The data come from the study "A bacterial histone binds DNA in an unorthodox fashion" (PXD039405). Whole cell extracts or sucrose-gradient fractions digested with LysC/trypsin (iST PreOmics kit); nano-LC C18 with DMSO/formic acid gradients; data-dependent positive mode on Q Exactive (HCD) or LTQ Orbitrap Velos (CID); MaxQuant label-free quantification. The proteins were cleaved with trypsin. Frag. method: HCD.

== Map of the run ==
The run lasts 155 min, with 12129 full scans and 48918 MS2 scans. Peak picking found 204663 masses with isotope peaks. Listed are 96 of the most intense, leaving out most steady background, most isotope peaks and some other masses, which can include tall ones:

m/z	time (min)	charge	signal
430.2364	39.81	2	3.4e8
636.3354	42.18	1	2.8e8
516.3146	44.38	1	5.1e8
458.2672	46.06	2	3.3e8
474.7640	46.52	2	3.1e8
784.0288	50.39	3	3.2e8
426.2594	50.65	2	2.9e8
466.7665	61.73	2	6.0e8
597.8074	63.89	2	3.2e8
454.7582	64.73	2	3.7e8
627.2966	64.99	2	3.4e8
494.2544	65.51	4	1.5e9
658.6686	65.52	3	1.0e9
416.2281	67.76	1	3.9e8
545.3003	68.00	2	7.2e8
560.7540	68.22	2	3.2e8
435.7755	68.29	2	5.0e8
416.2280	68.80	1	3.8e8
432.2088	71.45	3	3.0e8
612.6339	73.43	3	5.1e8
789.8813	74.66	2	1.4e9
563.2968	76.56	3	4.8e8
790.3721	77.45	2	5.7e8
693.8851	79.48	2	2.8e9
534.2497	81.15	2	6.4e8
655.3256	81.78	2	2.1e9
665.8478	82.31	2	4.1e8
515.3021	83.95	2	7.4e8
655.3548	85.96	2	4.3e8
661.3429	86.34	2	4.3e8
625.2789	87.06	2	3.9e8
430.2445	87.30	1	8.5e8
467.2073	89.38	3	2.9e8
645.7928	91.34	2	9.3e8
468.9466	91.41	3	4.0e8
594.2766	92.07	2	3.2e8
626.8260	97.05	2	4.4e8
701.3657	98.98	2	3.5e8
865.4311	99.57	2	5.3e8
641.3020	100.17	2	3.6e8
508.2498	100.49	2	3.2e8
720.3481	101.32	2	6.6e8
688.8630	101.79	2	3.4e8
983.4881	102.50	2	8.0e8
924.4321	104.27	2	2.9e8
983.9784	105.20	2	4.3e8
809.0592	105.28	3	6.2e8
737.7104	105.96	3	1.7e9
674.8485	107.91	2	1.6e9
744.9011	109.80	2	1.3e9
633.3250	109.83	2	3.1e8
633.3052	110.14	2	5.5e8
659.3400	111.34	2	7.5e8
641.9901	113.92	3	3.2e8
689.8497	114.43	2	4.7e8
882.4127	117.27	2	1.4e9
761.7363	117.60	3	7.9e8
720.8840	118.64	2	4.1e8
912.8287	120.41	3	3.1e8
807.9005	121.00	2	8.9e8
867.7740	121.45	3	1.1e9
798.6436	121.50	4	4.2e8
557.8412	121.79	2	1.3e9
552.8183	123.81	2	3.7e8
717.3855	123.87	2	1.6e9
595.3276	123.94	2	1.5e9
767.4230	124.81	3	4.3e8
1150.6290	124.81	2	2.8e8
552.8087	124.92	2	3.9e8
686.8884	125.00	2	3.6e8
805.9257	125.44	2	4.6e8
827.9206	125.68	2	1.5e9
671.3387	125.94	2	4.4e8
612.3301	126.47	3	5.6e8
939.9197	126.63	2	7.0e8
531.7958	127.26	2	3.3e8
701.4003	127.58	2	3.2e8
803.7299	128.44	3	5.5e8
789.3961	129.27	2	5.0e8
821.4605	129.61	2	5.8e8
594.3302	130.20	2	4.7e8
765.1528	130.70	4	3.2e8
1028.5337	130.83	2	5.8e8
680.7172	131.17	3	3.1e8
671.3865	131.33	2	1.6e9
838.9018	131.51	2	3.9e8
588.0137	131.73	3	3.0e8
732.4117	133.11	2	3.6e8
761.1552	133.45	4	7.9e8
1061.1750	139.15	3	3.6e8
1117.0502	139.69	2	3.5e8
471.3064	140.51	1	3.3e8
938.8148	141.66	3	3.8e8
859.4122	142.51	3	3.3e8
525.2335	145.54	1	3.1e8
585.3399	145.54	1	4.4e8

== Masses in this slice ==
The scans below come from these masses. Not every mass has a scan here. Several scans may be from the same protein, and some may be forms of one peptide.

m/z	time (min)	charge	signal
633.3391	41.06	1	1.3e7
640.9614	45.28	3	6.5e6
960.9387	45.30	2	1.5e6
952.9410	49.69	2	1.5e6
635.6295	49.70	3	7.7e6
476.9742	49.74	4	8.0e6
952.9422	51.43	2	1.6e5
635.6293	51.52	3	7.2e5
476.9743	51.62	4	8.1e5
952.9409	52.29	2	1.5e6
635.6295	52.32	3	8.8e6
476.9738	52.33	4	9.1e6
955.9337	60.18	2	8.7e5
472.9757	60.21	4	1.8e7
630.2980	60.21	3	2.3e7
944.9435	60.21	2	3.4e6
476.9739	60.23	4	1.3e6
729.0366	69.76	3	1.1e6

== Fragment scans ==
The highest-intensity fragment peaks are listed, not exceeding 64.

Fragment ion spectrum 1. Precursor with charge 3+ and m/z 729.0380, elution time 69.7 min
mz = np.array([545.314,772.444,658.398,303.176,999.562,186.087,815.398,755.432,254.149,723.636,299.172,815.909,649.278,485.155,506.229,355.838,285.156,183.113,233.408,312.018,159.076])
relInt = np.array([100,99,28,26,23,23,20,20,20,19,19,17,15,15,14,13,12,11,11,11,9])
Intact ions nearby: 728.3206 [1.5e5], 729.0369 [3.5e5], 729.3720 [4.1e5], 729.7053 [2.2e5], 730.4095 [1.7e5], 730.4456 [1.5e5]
Top hit: ASIGQVGNTDNENINLGK[+57.0215]AGR
Posterior probability: 40%
Other possibilities: none of these 60%
Annotated peaks: 159.076 b2 | 186.087 internal-GQ | 254.149 b3-H2O | 285.156 internal-GQV | 299.172 internal-IGQ | 303.176 y3 | 545.314 y5 | 658.398 y6 | 772.444 y7 | 815.398 y15^2 | 999.562 y9

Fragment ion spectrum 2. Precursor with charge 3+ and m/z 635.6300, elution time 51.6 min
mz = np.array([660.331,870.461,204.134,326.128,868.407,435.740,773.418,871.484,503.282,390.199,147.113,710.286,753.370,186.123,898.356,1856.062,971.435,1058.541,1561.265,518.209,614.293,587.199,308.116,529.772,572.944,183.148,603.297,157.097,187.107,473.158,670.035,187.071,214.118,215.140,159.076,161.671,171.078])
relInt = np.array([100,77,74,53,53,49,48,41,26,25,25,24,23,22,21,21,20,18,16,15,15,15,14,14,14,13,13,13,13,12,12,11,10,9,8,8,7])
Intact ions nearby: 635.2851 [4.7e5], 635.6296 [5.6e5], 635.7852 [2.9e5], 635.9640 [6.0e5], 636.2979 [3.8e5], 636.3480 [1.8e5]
Top hit: GMHM[+15.9949]NPVDHPLGGGEGVGK
Posterior probability: 98%
Annotated peaks: 147.113 y1 | 157.097 internal-GV | 159.076 internal-GE-CO | 186.123 y2-H2O | 187.071 internal-GE | 187.107 y2-NH3 | 204.134 y2 | 214.118 internal-GVG | 308.116 b3-H2O | 326.128 b3 | 435.740 y10^2 | 473.158 b4 | 518.209 b9^2 | 572.944 y17^3 | 587.199 b5 | 614.293 precursor-CH4SO^3 | 660.331 y8 | 773.418 y9 | 870.461 y10 | 898.356 b8

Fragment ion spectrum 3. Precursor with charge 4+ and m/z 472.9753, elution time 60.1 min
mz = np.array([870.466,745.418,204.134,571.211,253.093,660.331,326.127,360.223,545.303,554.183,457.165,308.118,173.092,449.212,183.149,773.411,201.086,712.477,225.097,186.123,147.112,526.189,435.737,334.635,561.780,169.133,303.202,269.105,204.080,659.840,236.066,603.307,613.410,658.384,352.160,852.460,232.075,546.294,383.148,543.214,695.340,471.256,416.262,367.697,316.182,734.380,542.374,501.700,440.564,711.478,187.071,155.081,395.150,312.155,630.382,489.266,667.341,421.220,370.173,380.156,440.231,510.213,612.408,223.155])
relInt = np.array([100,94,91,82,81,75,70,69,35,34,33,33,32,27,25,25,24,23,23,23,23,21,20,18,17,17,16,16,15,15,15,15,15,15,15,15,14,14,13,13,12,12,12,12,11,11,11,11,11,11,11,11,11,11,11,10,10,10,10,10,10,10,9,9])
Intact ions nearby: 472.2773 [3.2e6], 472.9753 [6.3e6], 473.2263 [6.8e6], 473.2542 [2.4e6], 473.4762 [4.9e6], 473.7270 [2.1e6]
Against scan 2, this peptide measures about 16.00 Da lighter. The peaks in common include scan 2's b3, y1, y2, y8, y9, y10 and y10^2. Moved by the same mass, divided by the ion's charge: scan 2's b4 to 457.165, b5 to 571.211, b9^2 to 510.213.
Top hit: GMHMNPVDHPLGGGEGVGK
Posterior probability: 99%
Annotated peaks: 147.112 y1 | 186.123 y2-H2O | 187.071 internal-GE | 204.134 y2 | 225.097 internal-DH-CO | 253.093 internal-DH | 269.105 internal-MH | 303.202 y3 | 308.118 b3-H2O | 312.155 internal-PVD | 326.127 b3 | 334.635 b6^2 | 352.160 internal-VDH | 360.223 y4 | 383.148 internal-HMN | 435.737 y10^2 | 440.231 y14^3 | 440.564 y14^3 13C | 449.212 internal-PVDH | 457.165 b4 | 471.256 y5-H2O | 489.266 y5 | 501.700 b9-NH3^2 | 510.213 b9^2 | 543.214 a5 | 554.183 b5-NH3 | 561.780 y12^2 | 571.211 b5 | 603.307 y7 | 659.840 y14^2 | 660.331 y8 | 773.411 y9 | 852.460 y10-H2O | 870.466 y10

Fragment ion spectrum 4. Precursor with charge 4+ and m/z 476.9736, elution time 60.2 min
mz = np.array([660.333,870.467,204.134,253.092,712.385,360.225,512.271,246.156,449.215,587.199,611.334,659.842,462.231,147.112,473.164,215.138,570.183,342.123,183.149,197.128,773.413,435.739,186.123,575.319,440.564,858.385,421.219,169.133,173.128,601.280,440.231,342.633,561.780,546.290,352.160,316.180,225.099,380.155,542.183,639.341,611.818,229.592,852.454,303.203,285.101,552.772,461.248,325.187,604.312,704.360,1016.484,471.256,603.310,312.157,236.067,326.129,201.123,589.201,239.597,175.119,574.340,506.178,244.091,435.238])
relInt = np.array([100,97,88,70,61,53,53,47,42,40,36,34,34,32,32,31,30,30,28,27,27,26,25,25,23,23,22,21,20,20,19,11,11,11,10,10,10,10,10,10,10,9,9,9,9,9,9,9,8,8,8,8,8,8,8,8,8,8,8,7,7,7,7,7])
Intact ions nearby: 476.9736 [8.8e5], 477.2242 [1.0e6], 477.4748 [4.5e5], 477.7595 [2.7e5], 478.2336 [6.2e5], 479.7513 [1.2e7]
Same neutral mass as scan 2, at another charge, but 9 min later. A modification may sit on another residue here, which would move the fragments between the two sites. Recurring here: scan 2's b4, b5, y1, y2, y8, y9, y10 and y10^2.
Top hit: GM[+15.9949]HMNPVDHPLGGGEGVGK
Posterior probability: 70%
Other possibilities: GMHM[+15.9949]NPVDHPLGGGEGVGK 25%
These differ only in where the modification sits.
Annotated peaks (top candidate): 147.112 y1 | 169.133 internal-PV-CO | 186.123 y2-H2O | 197.128 internal-PV | 204.134 y2 | 225.099 internal-DH-CO | 244.091 internal-GGE | 253.092 internal-DH | 285.101 b5-H2O^2 | 303.203 y3 | 312.157 internal-PVD | 325.187 internal-PLGG | 342.123 b3 | 342.633 b6^2 | 352.160 internal-VDH | 360.225 y4 | 435.739 y10^2 | 440.231 y14^3 | 440.564 y14^3 13C | 449.215 internal-PVDH | 471.256 y5-H2O | 473.164 b4 | 546.290 y6 | 552.772 y12-H2O^2 | 561.780 y12^2 | 570.183 b5-NH3 | 587.199 b5 | 603.310 y7 | 659.842 y14^2 | 660.333 y8 | 773.413 y9 | 852.454 y10-H2O | 870.467 y10

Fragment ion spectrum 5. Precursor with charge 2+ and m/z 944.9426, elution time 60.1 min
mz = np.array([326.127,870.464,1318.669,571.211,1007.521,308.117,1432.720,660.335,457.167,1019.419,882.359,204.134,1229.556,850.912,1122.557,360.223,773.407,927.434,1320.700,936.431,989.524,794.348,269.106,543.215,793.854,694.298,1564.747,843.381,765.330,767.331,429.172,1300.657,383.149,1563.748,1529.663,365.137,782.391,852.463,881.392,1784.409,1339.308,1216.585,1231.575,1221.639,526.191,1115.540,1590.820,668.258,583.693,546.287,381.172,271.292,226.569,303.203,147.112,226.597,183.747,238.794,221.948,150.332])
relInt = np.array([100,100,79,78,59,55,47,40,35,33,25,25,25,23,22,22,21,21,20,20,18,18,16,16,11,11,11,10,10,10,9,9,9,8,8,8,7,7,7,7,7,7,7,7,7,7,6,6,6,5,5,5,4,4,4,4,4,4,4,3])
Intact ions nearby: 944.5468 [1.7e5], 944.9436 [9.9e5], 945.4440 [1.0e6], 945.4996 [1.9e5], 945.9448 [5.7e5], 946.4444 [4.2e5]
The same neutral mass as scan 3, at another charge and at about the same time. The peaks in common include that scan's b5, y1, y2, y3, y4, y8, y9 and y10.
Top hit: GMHMNPVDHPLGGGEGVGK
Posterior probability: 99%
Annotated peaks: 147.112 y1 | 204.134 y2 | 269.106 internal-MH | 303.203 y3 | 308.117 b3-H2O | 326.127 b3 | 360.223 y4 | 383.149 internal-HMN | 429.172 a4 | 457.167 b4 | 543.215 a5 | 546.287 y6 | 571.211 b5 | 660.335 y8 | 668.258 b6 | 765.330 b15^2 | 767.331 b7 | 773.407 y9 | 782.391 y16^2 | 793.854 b16^2 | 843.381 b17^2 | 850.912 y17^2 | 852.463 y10-H2O | 870.464 y10 | 882.359 b8 | 936.431 precursor-NH3^2 | 989.524 y11-H2O | 1007.521 y11 | 1019.419 b9 | 1122.557 y12 | 1221.639 y13 | 1229.556 b11 | 1300.657 y14-H2O | 1318.669 y14 | 1432.720 y15 | 1529.663 b15 | 1563.748 y16 | 1564.747 y16 13C

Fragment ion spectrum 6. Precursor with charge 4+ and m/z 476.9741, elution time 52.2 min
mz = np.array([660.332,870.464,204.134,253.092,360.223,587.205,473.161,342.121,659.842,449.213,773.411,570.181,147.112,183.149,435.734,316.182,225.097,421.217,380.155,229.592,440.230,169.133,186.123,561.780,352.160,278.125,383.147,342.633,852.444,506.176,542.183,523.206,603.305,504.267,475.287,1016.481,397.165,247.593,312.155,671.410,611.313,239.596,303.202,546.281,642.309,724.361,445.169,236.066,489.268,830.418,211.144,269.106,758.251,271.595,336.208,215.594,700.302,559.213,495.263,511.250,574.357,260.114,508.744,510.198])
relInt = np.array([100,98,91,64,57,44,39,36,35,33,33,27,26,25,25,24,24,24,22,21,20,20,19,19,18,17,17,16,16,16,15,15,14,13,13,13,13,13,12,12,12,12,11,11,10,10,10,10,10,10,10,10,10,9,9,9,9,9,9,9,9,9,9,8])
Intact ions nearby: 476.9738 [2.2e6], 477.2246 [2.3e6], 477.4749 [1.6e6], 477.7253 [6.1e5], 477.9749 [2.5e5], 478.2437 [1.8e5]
Same neutral mass as scan 2, at another charge. A modification may sit on another residue here, which would move the fragments between the two sites. The peaks in common include scan 2's b4, b5, y1, y2, y8, y9, y10 and y10^2.
Top hit: GM[+15.9949]HMNPVDHPLGGGEGVGK
Posterior probability: 90%
Other possibilities: GMHM[+15.9949]NPVDHPLGGGEGVGK 5%
These differ only in where the modification sits.
Annotated peaks (top candidate): 147.112 y1 | 183.149 internal-PL-CO | 186.123 y2-H2O | 204.134 y2 | 211.144 internal-PL | 225.097 internal-DH-CO | 253.092 internal-DH | 269.106 internal-HM | 278.125 b3-CH4SO | 303.202 y3 | 312.155 internal-PVD | 342.121 b3 | 342.633 b6^2 | 352.160 internal-VDH | 360.223 y4 | 383.147 internal-HMN | 435.734 y10^2 | 440.230 y14^3 | 445.169 a4 | 449.213 internal-PVDH | 473.161 b4 | 489.268 y5 | 495.263 y11-H2O^2 | 504.267 y11^2 | 511.250 internal-PLGGGE | 523.206 b5-CH4SO | 546.281 y6 | 559.213 a5 | 561.780 y12^2 | 570.181 b5-NH3 | 587.205 b5 | 603.305 y7 | 611.313 y13^2 | 642.309 y8-H2O | 659.842 y14^2 | 660.332 y8 | 700.302 b14-NH3^2 | 773.411 y9 | 852.444 y10-H2O | 870.464 y10

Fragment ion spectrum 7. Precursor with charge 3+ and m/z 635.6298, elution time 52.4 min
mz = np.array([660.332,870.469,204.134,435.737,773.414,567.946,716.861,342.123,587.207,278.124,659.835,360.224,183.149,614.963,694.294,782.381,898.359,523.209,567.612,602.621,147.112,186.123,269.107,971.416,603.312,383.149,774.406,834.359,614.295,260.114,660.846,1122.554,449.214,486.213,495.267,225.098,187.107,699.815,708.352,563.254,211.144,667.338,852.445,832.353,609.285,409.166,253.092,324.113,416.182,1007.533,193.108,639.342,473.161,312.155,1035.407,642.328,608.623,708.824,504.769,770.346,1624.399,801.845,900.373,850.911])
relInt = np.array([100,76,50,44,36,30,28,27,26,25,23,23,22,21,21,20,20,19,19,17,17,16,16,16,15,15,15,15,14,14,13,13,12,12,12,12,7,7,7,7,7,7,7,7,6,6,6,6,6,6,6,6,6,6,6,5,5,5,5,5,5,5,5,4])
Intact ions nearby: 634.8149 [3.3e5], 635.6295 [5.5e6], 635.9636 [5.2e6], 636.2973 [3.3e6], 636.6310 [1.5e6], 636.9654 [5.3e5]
The same neutral mass as scan 6, in a different charge state and at about the same time. Shared peaks include scan 6's y2, y4, y7, y8, y9, y10, y10^2 and y14^2.
Top hit: GM[+15.9949]HMNPVDHPLGGGEGVGK
Posterior probability: 99%
Annotated peaks: 147.112 y1 | 183.149 internal-PL-CO | 186.123 y2-H2O | 187.107 y2-NH3 | 204.134 y2 | 211.144 internal-PL | 225.098 internal-DH-CO | 253.092 internal-DH | 269.107 internal-HM | 278.124 b3-CH4SO | 312.155 internal-PVD | 324.113 b3-H2O | 342.123 b3 | 360.224 y4 | 383.149 internal-HMN | 409.166 b4-CH4SO | 435.737 y10^2 | 449.214 internal-PVDH | 473.161 b4 | 495.267 y11-H2O^2 | 523.209 b5-CH4SO | 567.612 y17^3 | 567.946 y17^3 13C | 587.207 b5 | 603.312 y7 | 614.295 precursor-CH4SO^3 | 642.328 y8-H2O | 659.835 y14^2 | 660.332 y8 | 699.815 b14-H2O^2 | 708.352 y15-NH3^2 | 716.861 y15^2 | 773.414 y9 | 782.381 y16^2 | 801.845 b16^2 | 834.359 b8-CH4SO | 850.911 y17^2 | 870.469 y10 | 898.359 b8 | 971.416 b9-CH4SO | 1007.533 y11 | 1035.407 b9 | 1122.554 y12

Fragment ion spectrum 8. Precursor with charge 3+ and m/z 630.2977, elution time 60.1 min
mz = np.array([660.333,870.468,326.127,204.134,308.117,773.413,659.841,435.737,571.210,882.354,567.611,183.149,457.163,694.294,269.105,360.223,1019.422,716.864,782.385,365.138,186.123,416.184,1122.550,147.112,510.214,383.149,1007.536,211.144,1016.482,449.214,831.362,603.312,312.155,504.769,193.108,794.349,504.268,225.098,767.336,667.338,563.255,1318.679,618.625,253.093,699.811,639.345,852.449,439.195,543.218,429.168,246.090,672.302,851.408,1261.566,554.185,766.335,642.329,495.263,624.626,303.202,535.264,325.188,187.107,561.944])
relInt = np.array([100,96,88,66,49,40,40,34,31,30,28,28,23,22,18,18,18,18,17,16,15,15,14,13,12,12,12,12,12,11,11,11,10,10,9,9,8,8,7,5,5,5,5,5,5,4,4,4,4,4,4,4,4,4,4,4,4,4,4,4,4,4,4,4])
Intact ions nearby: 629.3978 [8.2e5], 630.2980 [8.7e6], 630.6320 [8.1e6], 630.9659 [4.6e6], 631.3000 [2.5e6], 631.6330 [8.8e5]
Same neutral mass as scan 5, at another charge and at about the same time. Recurring here: that scan's y4, y8, y9, y10, y11, y12, y14 and y16^2.
Top hit: GMHMNPVDHPLGGGEGVGK
Posterior probability: 99%
Annotated peaks: 147.112 y1 | 183.149 internal-PL-CO | 186.123 y2-H2O | 187.107 y2-NH3 | 204.134 y2 | 211.144 internal-PL | 225.098 internal-DH-CO | 246.090 internal-MN | 253.093 internal-DH | 269.105 internal-MH | 303.202 y3 | 308.117 b3-H2O | 312.155 internal-PVD | 325.188 internal-PLGG | 326.127 b3 | 360.223 y4 | 383.149 internal-HMN | 435.737 y10^2 | 449.214 internal-PVDH | 457.163 b4 | 495.263 y11-H2O^2 | 504.268 y11^2 | 504.769 y11^2 13C | 510.214 b9^2 | 543.218 a5 | 554.185 b5-NH3 | 567.611 y17^3 | 571.210 b5 | 603.312 y7 | 624.626 precursor-NH3^3 | 642.329 y8-H2O | 659.841 y14^2 | 660.333 y8 | 672.302 b13^2 | 716.864 y15^2 | 767.336 b7 | 773.413 y9 | 782.385 y16^2 | 852.449 y10-H2O | 870.468 y10 | 882.354 b8 | 1007.536 y11 | 1019.422 b9 | 1122.550 y12 | 1318.679 y14

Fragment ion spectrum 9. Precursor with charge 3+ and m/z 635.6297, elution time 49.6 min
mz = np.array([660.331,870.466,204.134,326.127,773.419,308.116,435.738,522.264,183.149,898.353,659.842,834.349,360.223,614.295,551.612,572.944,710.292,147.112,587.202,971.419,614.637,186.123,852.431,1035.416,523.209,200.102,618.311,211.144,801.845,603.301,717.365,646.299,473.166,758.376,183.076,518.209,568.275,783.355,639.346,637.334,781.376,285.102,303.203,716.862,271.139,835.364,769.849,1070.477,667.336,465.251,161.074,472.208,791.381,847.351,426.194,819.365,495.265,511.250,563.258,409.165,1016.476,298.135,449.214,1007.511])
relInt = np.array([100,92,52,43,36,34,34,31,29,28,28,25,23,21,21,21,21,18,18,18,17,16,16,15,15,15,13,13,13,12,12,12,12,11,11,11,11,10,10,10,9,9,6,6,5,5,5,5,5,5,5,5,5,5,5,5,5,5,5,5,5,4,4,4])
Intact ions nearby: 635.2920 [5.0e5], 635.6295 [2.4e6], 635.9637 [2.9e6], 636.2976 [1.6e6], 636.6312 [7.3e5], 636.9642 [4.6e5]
The same neutral mass as scan 6, at another charge, but 3 min earlier. A modification may sit on another residue here, which would move the fragments between the two sites. Shared peaks include scan 6's y3, y4, y7, y8, y9, y10, y10^2 and y14^2.
Top hit: GMHM[+15.9949]NPVDHPLGGGEGVGK
Posterior probability: 98%
Annotated peaks: 147.112 y1 | 161.074 a2 | 183.149 internal-PL-CO | 186.123 y2-H2O | 204.134 y2 | 211.144 internal-PL | 285.102 b5-H2O^2 | 298.135 a3 | 303.203 y3 | 308.116 b3-H2O | 326.127 b3 | 360.223 y4 | 409.165 b4-CH4SO | 435.738 y10^2 | 449.214 internal-PVDH | 473.166 b4 | 495.265 y11-H2O^2 | 511.250 internal-PLGGGE | 518.209 b9^2 | 523.209 b5-CH4SO | 572.944 y17^3 | 587.202 b5 | 603.301 y7 | 614.295 precursor-CH4SO^3 | 659.842 y14^2 | 660.331 y8 | 716.862 y15^2 | 773.419 y9 | 781.376 y16-H2O^2 | 801.845 b16^2 | 834.349 b8-CH4SO | 870.466 y10 | 898.353 b8 | 971.419 b9-CH4SO | 1007.511 y11 | 1035.416 b9

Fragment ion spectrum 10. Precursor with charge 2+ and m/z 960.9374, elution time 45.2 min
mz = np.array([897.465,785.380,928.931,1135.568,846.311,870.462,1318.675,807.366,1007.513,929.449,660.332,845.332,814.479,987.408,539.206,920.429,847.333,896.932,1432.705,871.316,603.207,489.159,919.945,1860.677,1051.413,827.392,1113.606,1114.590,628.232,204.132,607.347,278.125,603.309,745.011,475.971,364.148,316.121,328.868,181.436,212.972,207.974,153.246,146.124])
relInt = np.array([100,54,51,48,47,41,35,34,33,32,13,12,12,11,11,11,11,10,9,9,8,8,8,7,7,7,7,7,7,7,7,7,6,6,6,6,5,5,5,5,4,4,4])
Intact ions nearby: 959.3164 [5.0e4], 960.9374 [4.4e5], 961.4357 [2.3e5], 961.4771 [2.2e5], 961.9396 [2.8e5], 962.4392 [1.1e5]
Against scan 2, the neutral mass is about 15.99 Da heavier. The peaks in common include that scan's y2, y8 and y10. Shifted by that mass: that scan's b4 to 489.159.
Top hit: GM[+15.9949]HM[+15.9949]NPVDHPLGGGEGVGK
Posterior probability: 90%
Annotated peaks: 204.132 y2 | 278.125 b3-CH4SO | 489.159 b4 | 539.206 b5-CH4SO | 603.207 b5 | 603.309 y7 | 660.332 y8 | 870.462 y10 | 987.408 b9-CH4SO | 1007.513 y11 | 1051.413 b9 | 1318.675 y14 | 1432.705 y15

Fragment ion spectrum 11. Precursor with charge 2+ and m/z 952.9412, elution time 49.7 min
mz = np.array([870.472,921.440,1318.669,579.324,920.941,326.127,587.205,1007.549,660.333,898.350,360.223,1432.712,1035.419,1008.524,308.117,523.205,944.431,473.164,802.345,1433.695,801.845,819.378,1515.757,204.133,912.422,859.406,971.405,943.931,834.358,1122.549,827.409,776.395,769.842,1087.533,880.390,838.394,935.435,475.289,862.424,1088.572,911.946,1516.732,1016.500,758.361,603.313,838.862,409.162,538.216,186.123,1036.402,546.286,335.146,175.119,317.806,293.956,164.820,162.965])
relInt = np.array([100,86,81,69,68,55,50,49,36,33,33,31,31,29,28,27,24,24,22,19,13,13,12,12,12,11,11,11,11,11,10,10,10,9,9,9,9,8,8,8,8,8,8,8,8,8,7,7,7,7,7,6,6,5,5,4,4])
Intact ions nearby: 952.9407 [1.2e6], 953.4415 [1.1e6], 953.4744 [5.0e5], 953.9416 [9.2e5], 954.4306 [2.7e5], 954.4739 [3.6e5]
Same neutral mass as scan 7, at another charge, but 3 min earlier. A modification may sit on another residue here, which would move the fragments between the two sites. The peaks in common include that scan's b9, b16^2, y2, y4, y7, y8, y10 and y12.
Top hit: GMHM[+15.9949]NPVDHPLGGGEGVGK
Posterior probability: 99%
Annotated peaks: 186.123 y2-H2O | 204.133 y2 | 308.117 b3-H2O | 326.127 b3 | 360.223 y4 | 409.162 b4-CH4SO | 473.164 b4 | 523.205 b5-CH4SO | 546.286 y6 | 587.205 b5 | 603.313 y7 | 660.333 y8 | 801.845 b16^2 | 802.345 b16^2 13C | 834.358 b8-CH4SO | 870.472 y10 | 898.350 b8 | 920.941 precursor-CH4SO^2 | 921.440 precursor-CH4SO^2 13C | 943.931 precursor-H2O^2 | 944.431 precursor-NH3^2 | 1035.419 b9 | 1122.549 y12 | 1318.669 y14 | 1432.712 y15 | 1515.757 y16-CH4SO

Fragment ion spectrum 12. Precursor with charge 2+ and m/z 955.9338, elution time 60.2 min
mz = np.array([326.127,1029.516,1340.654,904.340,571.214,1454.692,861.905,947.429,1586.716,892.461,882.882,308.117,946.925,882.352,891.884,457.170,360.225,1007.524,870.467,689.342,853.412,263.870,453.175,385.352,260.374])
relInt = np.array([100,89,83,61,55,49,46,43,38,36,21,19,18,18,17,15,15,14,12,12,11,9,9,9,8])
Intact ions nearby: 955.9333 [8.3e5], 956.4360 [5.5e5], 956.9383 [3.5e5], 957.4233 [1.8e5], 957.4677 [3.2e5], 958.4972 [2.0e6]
Top hit: GMHMNPVDHPLGGGEGVGK with a sodium ion in place of a proton (+21.982 Da) (unlocalised)
Posterior probability: 40%
Other possibilities: none of these 60%
Annotated peaks: 308.117 b3-H2O | 326.127 b3 | 360.225 y4 | 457.170 b4 | 571.214 b5 | 861.905 y17^2 | 882.352 b8 | 882.882 b18^2 | 892.461 y10 | 946.925 precursor-H2O^2 | 947.429 precursor-NH3^2 | 1029.516 y11 | 1340.654 y14 | 1454.692 y15

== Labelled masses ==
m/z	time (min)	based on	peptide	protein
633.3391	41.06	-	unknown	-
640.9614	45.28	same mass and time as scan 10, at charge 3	GM[+15.9949]HM[+15.9949]NPVDHPLGGGEGVGK	rplB
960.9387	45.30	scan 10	GM[+15.9949]HM[+15.9949]NPVDHPLGGGEGVGK	rplB
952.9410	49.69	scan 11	GMHM[+15.9949]NPVDHPLGGGEGVGK	rplB
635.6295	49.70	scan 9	GMHM[+15.9949]NPVDHPLGGGEGVGK	rplB
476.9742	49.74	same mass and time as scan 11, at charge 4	GMHM[+15.9949]NPVDHPLGGGEGVGK	rplB
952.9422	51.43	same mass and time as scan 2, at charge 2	GMHM[+15.9949]NPVDHPLGGGEGVGK	rplB
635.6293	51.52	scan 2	GMHM[+15.9949]NPVDHPLGGGEGVGK	rplB
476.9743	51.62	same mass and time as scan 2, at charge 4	GMHM[+15.9949]NPVDHPLGGGEGVGK	rplB
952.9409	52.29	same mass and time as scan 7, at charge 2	GM[+15.9949]HMNPVDHPLGGGEGVGK	rplB
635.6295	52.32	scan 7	GM[+15.9949]HMNPVDHPLGGGEGVGK	rplB
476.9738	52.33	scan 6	GM[+15.9949]HMNPVDHPLGGGEGVGK (site uncertain)	rplB
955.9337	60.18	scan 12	GMHMNPVDHPLGGGEGVGK plus a sodium ion in place of a proton (+21.982 Da), site not determined (only a guess)	rplB, if the peptide is right
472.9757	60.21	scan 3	GMHMNPVDHPLGGGEGVGK	rplB
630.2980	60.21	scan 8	GMHMNPVDHPLGGGEGVGK	rplB
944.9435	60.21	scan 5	GMHMNPVDHPLGGGEGVGK	rplB
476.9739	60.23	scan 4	GM[+15.9949]HMNPVDHPLGGGEGVGK (site uncertain)	rplB
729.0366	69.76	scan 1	ASIGQVGNTDNENINLGK[+57.0215]AGR (only a guess)	rplB, if the peptide is right